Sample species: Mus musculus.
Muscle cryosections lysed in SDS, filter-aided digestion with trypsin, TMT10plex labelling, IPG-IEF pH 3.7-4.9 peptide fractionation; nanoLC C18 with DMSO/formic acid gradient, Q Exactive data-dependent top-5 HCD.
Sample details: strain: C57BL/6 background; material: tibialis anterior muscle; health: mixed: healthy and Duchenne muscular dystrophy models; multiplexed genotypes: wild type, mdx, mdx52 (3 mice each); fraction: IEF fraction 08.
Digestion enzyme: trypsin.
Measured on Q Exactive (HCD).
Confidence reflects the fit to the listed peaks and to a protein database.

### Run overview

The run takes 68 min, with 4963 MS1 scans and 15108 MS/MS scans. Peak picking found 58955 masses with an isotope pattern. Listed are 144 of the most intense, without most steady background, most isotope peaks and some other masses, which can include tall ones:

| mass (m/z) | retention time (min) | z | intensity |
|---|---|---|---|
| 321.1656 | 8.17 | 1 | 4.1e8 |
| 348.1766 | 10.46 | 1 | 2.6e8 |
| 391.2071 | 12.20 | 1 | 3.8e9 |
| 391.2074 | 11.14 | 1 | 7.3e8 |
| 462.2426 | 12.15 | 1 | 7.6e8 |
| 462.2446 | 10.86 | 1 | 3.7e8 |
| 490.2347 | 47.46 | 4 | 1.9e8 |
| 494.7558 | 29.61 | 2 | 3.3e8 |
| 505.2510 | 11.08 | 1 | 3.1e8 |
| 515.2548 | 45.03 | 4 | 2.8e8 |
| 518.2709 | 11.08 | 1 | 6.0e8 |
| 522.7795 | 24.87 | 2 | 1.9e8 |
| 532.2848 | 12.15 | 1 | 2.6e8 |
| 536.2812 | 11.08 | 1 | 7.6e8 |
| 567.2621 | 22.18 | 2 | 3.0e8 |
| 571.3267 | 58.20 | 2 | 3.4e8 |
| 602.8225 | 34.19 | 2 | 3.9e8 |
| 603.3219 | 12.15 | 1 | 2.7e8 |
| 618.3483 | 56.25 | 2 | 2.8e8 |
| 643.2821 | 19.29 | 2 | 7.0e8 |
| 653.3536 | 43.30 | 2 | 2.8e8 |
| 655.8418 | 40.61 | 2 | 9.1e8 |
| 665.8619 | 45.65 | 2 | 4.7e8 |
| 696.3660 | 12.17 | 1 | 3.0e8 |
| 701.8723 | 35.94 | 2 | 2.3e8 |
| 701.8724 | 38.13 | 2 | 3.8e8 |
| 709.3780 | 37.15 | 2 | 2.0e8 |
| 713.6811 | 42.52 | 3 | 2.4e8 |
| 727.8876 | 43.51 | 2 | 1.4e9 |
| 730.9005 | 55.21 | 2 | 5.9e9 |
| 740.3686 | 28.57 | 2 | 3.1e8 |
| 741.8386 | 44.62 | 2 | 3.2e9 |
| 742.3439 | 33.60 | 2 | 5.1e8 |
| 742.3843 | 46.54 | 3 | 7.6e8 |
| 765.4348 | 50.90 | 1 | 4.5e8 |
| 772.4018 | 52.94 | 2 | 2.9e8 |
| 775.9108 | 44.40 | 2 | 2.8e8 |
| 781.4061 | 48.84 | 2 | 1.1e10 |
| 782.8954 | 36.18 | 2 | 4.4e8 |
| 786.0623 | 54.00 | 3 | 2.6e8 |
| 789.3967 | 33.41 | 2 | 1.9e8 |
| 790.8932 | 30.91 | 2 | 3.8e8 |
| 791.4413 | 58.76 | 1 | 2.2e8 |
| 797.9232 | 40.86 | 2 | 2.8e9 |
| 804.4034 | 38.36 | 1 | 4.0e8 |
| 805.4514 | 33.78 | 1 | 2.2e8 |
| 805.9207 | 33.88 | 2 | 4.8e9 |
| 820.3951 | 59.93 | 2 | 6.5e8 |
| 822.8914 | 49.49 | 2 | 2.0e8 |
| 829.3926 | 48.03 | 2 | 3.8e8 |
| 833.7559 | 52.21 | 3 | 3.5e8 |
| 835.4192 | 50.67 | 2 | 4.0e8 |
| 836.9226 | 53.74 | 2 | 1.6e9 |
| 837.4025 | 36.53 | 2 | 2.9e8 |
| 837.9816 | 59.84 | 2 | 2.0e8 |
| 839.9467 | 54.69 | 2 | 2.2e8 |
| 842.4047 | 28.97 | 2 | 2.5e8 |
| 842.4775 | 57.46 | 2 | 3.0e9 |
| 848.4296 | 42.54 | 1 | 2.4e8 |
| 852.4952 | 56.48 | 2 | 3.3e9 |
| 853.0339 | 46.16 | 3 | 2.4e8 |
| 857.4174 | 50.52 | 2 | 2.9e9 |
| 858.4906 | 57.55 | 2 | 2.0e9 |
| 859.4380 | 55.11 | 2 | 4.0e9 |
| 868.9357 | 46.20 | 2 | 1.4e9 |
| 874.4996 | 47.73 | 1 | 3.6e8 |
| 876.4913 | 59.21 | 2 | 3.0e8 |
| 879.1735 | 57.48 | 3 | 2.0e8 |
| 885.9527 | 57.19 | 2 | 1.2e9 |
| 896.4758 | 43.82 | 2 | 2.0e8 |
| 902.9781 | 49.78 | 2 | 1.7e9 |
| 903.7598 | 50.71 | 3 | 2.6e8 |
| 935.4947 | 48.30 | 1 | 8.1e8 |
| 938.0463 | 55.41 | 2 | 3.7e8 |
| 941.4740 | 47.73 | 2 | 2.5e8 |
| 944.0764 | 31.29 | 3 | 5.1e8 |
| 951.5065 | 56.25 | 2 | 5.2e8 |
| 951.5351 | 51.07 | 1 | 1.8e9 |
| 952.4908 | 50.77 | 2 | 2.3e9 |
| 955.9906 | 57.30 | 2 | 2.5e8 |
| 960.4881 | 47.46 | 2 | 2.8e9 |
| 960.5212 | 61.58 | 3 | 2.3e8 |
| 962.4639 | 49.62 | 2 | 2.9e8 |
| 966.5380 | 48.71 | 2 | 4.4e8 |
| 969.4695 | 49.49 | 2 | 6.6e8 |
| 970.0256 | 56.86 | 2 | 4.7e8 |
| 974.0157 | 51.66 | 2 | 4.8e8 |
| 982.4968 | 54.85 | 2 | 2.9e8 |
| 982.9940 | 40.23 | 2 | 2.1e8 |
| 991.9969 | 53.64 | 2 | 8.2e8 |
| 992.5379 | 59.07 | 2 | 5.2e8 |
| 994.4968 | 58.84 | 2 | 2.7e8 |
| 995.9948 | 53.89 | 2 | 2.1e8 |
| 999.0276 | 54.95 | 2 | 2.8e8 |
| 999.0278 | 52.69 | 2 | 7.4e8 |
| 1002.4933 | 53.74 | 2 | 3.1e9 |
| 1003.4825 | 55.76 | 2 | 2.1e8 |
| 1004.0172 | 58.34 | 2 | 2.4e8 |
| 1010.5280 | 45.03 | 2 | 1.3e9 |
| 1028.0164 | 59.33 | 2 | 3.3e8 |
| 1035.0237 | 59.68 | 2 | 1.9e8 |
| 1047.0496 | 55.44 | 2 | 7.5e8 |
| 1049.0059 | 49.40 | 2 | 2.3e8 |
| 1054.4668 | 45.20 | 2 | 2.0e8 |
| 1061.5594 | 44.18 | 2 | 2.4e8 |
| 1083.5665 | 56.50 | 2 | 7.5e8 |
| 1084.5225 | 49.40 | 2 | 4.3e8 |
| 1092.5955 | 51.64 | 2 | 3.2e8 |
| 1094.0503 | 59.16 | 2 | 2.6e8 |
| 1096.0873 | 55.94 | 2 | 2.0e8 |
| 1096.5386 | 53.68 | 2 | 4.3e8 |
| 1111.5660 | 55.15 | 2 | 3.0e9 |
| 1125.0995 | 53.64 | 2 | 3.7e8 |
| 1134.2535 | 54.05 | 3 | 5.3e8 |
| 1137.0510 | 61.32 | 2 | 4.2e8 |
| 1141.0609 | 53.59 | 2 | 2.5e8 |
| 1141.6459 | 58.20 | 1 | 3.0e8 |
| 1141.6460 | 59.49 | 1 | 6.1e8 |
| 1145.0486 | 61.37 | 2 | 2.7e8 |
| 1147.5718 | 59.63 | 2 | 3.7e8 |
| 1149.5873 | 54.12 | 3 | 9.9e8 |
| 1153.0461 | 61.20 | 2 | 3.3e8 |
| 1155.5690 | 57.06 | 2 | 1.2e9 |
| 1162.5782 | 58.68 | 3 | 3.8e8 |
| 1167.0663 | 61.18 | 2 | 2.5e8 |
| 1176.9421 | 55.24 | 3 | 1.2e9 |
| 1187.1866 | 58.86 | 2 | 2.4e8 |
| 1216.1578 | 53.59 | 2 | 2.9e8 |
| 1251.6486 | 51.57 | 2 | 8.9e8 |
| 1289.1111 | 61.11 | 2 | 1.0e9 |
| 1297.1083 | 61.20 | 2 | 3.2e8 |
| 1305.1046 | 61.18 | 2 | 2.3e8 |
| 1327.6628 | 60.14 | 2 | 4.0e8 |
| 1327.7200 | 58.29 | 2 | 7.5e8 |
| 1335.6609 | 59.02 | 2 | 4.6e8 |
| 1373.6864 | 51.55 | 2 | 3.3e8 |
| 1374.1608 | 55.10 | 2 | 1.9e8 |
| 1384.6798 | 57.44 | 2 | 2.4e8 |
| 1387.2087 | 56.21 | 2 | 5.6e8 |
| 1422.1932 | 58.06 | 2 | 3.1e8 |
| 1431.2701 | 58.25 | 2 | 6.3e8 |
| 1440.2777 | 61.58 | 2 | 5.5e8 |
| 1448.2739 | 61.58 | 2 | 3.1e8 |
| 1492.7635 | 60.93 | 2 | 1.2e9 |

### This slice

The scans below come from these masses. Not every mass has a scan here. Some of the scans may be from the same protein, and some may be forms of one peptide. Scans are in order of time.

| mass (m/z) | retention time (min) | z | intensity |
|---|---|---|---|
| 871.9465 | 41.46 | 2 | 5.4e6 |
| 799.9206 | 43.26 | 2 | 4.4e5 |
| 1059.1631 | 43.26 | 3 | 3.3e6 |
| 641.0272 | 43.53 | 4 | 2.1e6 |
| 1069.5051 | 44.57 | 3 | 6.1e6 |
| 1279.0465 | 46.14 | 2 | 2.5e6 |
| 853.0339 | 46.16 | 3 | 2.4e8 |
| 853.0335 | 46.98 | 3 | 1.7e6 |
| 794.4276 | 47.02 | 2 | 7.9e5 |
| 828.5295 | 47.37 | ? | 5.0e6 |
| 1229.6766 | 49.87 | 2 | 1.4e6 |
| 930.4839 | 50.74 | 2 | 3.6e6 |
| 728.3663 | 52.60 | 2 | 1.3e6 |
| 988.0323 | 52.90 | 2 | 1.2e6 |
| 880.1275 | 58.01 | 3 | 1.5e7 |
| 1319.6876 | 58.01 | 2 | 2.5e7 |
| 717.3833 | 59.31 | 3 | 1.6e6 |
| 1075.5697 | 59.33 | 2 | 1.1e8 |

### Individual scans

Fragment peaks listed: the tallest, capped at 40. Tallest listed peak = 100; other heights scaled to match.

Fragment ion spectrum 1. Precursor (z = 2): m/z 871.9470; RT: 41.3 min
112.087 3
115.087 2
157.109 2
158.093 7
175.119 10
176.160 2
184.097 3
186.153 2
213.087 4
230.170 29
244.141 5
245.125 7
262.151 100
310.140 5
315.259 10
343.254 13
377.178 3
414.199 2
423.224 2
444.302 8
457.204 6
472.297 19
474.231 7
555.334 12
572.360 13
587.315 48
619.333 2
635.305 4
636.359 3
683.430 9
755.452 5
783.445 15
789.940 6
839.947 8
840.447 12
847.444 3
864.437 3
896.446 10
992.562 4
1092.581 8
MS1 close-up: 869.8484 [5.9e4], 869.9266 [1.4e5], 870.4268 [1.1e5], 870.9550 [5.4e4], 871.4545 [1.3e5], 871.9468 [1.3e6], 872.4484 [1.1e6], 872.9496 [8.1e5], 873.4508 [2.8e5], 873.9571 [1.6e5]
Suggested sequence: (+229.16)-LEM(+15.99)K(+100.02)PPDIPDSR, 90%
What each peak is:
112.087	imm(R-NH3)
157.109	y1-H2O
158.093	y1-NH3
175.119	y1
213.087	int(PD)
230.170	intact tag
244.141	y2-H2O
245.125	y2-NH3
262.151	y2
310.140	int(PPD)
315.259	a1
343.254	b1
377.178	y3
423.224	int(K(+100.02)PP)
444.302	a2
457.204	y4-NH3
472.297	b2
474.231	y4
555.334	b3-CH4SO
587.315	y5
619.333	b3
635.305	int(PPDIPD)
783.445	b4-CH4SO
839.947	p-CH4SO^2
840.447	p-CH4SO^2+i
847.444	b4
896.446	y8
1092.581	b7-CH4SO

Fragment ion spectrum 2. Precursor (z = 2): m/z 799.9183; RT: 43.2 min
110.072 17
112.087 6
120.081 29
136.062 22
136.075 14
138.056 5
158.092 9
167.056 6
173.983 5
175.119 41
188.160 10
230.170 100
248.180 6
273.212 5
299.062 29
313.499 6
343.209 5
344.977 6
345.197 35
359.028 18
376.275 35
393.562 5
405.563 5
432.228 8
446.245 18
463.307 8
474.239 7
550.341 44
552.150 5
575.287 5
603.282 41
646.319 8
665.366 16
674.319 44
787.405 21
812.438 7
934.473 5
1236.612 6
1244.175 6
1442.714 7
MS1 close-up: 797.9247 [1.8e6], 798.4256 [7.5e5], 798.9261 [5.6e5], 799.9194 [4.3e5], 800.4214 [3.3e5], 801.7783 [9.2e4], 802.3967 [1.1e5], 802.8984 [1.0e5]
Suggested sequence: (+229.16)-N(+0.98)EEAIFDSSK(+229.16), 99%
What each peak is:
120.081	imm(F)
230.170	intact tag
345.197	b1
376.275	y1
446.245	a2
463.307	y2
474.239	b2
550.341	y3
575.287	a3
603.282	b3
665.366	y4
674.319	b4
787.405	b5
812.438	y5
934.473	b6

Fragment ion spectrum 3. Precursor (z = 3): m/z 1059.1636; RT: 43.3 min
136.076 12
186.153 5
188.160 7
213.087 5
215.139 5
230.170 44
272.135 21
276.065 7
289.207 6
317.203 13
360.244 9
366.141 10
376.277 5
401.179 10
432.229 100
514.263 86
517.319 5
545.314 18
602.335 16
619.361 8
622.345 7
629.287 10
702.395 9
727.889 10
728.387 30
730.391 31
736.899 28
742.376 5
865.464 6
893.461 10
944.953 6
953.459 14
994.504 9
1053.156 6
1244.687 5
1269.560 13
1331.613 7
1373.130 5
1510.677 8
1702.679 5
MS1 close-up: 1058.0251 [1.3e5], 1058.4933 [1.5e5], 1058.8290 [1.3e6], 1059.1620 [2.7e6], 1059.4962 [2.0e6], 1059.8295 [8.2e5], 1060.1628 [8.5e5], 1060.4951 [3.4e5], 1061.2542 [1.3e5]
Suggested sequence: (+229.16)-SDIGQYTC(+57.02)DC(+57.02)GTDQ(-17.03)TSGK(+229.16)LDIEDR, 30%
What each peak is:
136.076	imm(Y)
213.087	int(Q(-17.03)T)
230.170	intact tag
272.135	y2-H2O
276.065	int(C(+57.02)D)
289.207	a1
317.203	b1
401.179	y3-H2O
432.229	b2
514.263	y4-H2O
517.319	a3
545.314	b3
602.335	b4
622.345	y9-H2O^2
629.287	y5-H2O
702.395	a5
728.387	y11-H2O^2
730.391	b5
742.376	y6-H2O
865.464	a6
893.461	b6
944.953	y15-H2O^2
994.504	b7
1053.156	p-H2O^3
1269.560	b9
1702.679	b13

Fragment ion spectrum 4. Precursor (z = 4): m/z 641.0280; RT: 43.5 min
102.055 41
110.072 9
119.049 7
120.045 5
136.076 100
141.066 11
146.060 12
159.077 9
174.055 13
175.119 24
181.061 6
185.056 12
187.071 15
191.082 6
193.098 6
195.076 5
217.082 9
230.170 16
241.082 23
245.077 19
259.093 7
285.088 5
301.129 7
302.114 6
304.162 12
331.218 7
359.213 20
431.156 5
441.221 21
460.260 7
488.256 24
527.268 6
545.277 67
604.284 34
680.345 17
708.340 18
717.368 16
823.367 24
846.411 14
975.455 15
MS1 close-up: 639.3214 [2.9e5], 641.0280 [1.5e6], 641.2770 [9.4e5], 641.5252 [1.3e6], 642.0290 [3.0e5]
Suggested sequence: (+229.16)-EEGYDEGEEEW(+3.99)EEIYHER, 80%
What each peak is:
102.055	imm(E)
110.072	imm(H)
136.076	imm(Y)
159.077	int(EG-CO)
175.119	y1
187.071	int(EG)
217.082	int(DE-CO)
230.170	intact tag
241.082	int(EE-H2O)
245.077	int(DE)
259.093	int(EE)
301.129	int(YH)
304.162	y2
331.218	a1
359.213	b1
441.221	y3
460.260	a2
488.256	b2
527.268	b3-H2O
545.277	b3
604.284	y4
680.345	a4
708.340	b4
717.368	y5
823.367	b5
846.411	y6
975.455	y7

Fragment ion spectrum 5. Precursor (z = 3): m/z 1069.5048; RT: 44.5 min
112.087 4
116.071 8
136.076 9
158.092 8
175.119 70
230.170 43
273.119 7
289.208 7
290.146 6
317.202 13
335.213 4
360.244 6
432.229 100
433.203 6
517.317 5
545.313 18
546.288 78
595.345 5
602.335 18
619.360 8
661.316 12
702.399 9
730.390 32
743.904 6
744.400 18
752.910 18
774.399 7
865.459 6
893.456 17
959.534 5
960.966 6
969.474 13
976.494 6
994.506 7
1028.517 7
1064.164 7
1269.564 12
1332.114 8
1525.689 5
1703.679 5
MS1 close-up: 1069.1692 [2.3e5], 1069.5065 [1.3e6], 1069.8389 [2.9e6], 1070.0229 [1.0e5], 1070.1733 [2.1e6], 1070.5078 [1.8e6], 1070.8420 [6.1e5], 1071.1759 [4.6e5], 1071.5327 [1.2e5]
Suggested sequence: (+229.16)-SDIGQYTC(+57.02)DC(+57.02)GTDQTSGK(+229.16)LDIE(+14.02)DR, 90%
What each peak is:
112.087	imm(R-NH3)
136.076	imm(Y)
158.092	y1-NH3
175.119	y1
230.170	intact tag
273.119	y2-NH3
289.208	a1
290.146	y2
317.202	b1
432.229	b2
433.203	y3
517.317	a3
545.313	b3
546.288	y4
602.335	b4
661.316	y5
702.399	a5
730.390	b5
743.904	y11-H2O^2
744.400	y11-NH3^2
752.910	y11^2
774.399	y6
865.459	a6
893.456	b6
960.966	y15-NH3^2
969.474	y15^2
976.494	b7-H2O
994.506	b7
1269.564	b9

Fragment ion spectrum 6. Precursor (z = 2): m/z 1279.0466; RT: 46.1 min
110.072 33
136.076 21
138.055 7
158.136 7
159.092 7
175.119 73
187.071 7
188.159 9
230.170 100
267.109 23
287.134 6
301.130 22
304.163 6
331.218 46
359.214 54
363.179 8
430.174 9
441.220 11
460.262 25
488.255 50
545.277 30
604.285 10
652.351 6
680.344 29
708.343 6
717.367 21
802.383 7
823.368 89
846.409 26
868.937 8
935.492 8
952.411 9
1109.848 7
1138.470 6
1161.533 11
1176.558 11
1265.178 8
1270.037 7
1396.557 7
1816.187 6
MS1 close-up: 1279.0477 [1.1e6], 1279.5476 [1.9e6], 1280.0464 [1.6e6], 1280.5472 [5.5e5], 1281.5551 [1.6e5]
Suggested sequence: (+229.16)-EEGYDEGEEEWEEIYHER, 99%
What each peak is:
110.072	imm(H)
136.076	imm(Y)
159.092	imm(W)
175.119	y1
187.071	int(EG)
230.170	intact tag
267.109	int(HE)
287.134	y2-NH3
301.130	int(YH)
304.163	y2
331.218	a1
359.214	b1
430.174	int(YHE)
441.220	y3
460.262	a2
488.255	b2
545.277	b3
604.285	y4
680.344	a4
708.343	b4
717.367	y5
823.368	b5
846.409	y6
952.411	b6
1138.470	b8
1161.533	y8
1270.037	p-H2O^2
1396.557	b10

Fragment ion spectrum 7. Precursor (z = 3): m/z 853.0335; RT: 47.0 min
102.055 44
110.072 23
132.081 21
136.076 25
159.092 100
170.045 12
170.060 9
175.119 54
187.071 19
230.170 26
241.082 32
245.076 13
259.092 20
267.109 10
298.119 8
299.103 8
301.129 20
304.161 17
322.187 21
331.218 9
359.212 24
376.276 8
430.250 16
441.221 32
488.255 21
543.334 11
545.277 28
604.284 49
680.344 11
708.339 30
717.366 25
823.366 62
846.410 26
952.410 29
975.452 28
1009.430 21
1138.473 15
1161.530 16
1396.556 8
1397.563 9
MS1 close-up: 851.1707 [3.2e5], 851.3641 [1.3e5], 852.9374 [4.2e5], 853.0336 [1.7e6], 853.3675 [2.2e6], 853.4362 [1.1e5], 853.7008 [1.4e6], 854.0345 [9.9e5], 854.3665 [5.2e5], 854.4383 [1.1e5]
Same neutral mass as scan 6, at another charge. Recurring here: scan 6's b10, y1, y2, y3, y4, y5, y6 and y8.
Suggested sequence: (+229.16)-EEGYDEGEEEWEEIYHER, 99%
What each peak is:
102.055	imm(E)
110.072	imm(H)
136.076	imm(Y)
159.092	imm(W)
175.119	y1
187.071	int(EG)
230.170	intact tag
241.082	int(EE-H2O)
245.076	int(DE)
259.092	int(EE)
267.109	int(HE)
301.129	int(YH)
304.161	y2
331.218	a1
359.212	b1
441.221	y3
488.255	b2
545.277	b3
604.284	y4
680.344	a4
708.339	b4
717.366	y5
823.366	b5
846.410	y6
952.410	b6
975.452	y7
1009.430	b7
1138.473	b8
1161.530	y8
1396.556	b10
1397.563	b10+i

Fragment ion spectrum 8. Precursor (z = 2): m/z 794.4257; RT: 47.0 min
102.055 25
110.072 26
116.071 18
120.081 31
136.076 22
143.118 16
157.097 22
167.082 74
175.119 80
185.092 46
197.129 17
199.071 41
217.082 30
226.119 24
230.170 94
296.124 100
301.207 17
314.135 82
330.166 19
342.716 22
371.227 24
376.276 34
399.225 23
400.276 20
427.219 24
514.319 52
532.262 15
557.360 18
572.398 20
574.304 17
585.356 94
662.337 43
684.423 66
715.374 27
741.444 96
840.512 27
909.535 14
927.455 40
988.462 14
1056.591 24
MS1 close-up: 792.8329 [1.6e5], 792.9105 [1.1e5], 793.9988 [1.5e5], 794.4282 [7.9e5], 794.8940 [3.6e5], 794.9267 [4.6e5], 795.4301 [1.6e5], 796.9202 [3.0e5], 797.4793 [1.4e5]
Suggested sequence: (+229.16)-AVNAVGVSEPSEIS, 99%
What each peak is:
102.055	imm(E)
230.170	intact tag
296.124	int(SEP-H2O)
301.207	b1
314.135	int(SEP)
330.166	y3-H2O
400.276	b2
427.219	int(PSEI)
514.319	b3
532.262	y5
557.360	a4
585.356	b4
684.423	b5
741.444	b6
840.512	b7
909.535	b8-H2O
1056.591	b9

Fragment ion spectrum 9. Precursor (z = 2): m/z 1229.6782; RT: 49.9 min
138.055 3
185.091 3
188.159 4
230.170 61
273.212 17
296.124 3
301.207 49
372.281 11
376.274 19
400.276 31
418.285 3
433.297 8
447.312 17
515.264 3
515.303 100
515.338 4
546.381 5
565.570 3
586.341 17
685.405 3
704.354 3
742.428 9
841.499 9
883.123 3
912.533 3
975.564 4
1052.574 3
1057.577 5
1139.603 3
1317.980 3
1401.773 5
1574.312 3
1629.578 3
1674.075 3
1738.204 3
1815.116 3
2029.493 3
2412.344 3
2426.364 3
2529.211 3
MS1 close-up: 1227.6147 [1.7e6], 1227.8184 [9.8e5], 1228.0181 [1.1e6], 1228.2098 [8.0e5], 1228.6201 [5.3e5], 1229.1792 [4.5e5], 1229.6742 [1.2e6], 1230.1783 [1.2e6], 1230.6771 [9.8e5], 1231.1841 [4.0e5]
Suggested sequence: (+229.16)-AVN(+0.98)AVGVSEPSEISENVVAK(+229.16), 99%
What each peak is:
185.091	int(PS)
230.170	intact tag
273.212	a1
301.207	b1
372.281	a2
376.274	y1
400.276	b2
447.312	y2
515.303	b3
546.381	y3
586.341	b4
685.405	b5
742.428	b6
841.499	b7
975.564	y7
1057.577	b9
1401.773	y11

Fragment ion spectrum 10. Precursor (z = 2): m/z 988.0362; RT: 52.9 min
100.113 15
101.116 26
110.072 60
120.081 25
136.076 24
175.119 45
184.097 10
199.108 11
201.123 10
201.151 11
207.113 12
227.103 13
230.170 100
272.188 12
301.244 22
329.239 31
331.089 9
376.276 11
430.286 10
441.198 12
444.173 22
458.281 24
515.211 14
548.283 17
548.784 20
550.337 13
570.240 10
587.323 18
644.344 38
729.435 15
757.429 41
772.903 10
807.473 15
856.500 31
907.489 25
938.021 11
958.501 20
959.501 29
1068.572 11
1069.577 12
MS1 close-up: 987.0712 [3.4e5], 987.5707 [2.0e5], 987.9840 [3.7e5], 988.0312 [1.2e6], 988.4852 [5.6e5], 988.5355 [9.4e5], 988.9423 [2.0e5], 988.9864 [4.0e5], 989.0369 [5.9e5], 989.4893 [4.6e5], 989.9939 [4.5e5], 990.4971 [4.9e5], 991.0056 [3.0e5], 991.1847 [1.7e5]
Suggested sequence: (+229.16)-VEEGIVPDK(+100.02)EYVLR, 85%
What each peak is:
136.076	imm(Y)
175.119	y1
230.170	intact tag
301.244	a1
329.239	b1
430.286	a2
441.198	int(PDK(+100.02))
458.281	b2
550.337	y4
570.240	int(PDK(+100.02)E)
587.323	b3
644.344	b4
729.435	a5
757.429	b5
856.500	b6
907.489	y6
1068.572	b8
1069.577	b8+i

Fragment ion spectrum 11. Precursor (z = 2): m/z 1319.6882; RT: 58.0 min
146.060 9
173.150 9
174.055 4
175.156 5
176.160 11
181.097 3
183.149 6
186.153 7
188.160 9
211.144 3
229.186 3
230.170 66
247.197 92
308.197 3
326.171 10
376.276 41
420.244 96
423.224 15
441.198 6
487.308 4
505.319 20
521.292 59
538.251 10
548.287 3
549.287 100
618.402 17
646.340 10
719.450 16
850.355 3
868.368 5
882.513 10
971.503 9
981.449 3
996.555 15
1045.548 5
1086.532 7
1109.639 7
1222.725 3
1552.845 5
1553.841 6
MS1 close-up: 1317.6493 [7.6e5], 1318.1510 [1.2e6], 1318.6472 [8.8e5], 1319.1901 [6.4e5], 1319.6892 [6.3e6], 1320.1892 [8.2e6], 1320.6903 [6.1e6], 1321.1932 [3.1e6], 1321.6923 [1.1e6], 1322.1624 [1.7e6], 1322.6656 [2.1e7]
Suggested sequence: (+229.16)-W(+3.99)EPPLDDGGSEIINYTLEK(+229.16), 90%
What each peak is:
183.149	int(PL-CO)
211.144	int(PL)
230.170	intact tag
308.197	int(PPL)
326.171	int(PLD)
376.276	y1
420.244	b1
423.224	int(PPLD)
441.198	int(PLDD)
487.308	y2-H2O
505.319	y2
521.292	a2
538.251	int(PPLDD)
549.287	b2
618.402	y3
646.340	b3
719.450	y4
882.513	y5
971.503	b6
996.555	y6
1045.548	y17^2
1086.532	b7
1109.639	y7
1222.725	y8
1552.845	y12
1553.841	y12+i

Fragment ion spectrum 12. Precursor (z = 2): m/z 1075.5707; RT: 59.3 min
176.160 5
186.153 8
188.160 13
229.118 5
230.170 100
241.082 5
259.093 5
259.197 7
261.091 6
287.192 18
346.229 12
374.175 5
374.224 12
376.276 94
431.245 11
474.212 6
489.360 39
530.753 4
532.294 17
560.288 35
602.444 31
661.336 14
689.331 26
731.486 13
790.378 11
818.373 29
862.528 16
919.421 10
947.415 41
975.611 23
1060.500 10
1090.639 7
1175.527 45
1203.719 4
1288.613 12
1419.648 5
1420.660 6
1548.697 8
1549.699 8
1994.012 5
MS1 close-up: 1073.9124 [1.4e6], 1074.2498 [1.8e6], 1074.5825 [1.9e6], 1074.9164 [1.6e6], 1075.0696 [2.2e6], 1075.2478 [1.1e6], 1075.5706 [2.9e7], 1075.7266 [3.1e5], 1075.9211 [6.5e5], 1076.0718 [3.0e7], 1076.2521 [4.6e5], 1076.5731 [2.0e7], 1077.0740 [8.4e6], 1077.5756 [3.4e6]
Suggested sequence: (+229.16)-GSGEEEEIDIMELLK(+229.16), 99%
What each peak is:
229.118	int(ID)
230.170	intact tag
241.082	int(EE-H2O)
259.093	int(EE)
259.197	a1
261.091	int(ME)
287.192	b1
346.229	a2
374.175	int(IME)
374.224	b2
376.276	y1
431.245	b3
489.360	y2
532.294	a4
560.288	b4
602.444	y3
661.336	a5
689.331	b5
731.486	y4
790.378	a6
818.373	b6
862.528	y5
919.421	a7
947.415	b7
975.611	y6
1060.500	b8
1090.639	y7
1175.527	b9
1203.719	y8
1288.613	b10
1419.648	b11
1420.660	b11+i
1548.697	b12
1549.699	b12+i

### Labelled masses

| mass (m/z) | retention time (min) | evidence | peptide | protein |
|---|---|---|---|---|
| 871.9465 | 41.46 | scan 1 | (+229.16)-LEM(+15.99)K(+100.02)PPDIPDSR | Ttn |
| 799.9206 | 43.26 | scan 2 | (+229.16)-N(+0.98)EEAIFDSSK(+229.16) | Ttn |
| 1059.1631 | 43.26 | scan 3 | (+229.16)-SDIGQYTC(+57.02)DC(+57.02)GTDQ(-17.03)TSGK(+229.16)LDIEDR (only a guess) | Ttn, if the peptide is right |
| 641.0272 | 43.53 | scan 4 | (+229.16)-EEGYDEGEEEW(+3.99)EEIYHER (uncertain) | Ttn, if the peptide is right |
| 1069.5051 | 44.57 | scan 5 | (+229.16)-SDIGQYTC(+57.02)DC(+57.02)GTDQTSGK(+229.16)LDIE(+14.02)DR | Ttn |
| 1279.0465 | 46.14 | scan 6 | (+229.16)-EEGYDEGEEEWEEIYHER | Ttn |
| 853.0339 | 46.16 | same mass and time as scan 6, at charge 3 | (+229.16)-EEGYDEGEEEWEEIYHER | Ttn |
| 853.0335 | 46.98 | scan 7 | (+229.16)-EEGYDEGEEEWEEIYHER | Ttn |
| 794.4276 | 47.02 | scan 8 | (+229.16)-AVNAVGVSEPSEIS | Ttn |
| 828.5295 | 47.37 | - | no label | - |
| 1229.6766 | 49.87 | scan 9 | (+229.16)-AVN(+0.98)AVGVSEPSEISENVVAK(+229.16) | Ttn |
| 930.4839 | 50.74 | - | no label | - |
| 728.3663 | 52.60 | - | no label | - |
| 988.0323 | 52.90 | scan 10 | (+229.16)-VEEGIVPDK(+100.02)EYVLR | Ttn |
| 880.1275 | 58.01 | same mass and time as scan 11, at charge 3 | (+229.16)-W(+3.99)EPPLDDGGSEIINYTLEK(+229.16) | Ttn |
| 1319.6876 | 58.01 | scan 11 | (+229.16)-W(+3.99)EPPLDDGGSEIINYTLEK(+229.16) | Ttn |
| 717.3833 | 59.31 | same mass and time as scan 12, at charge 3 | (+229.16)-GSGEEEEIDIMELLK(+229.16) | Ttn |
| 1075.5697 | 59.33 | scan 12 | (+229.16)-GSGEEEEIDIMELLK(+229.16) | Ttn |

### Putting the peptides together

- Scans 1, 2, 5, 6, 7, 8, 9, 10, 11 and 12: 9 peptides of Titin (Ttn, A2ASS6). These scans cover residues 9458-9472, 9818-9829, 10017-10034, 13871-13894, 14464-14473, 16135-16148, 16151-16170 and 16611-16629 of its 35213 residues. Scans 3 and 4 may belong here too.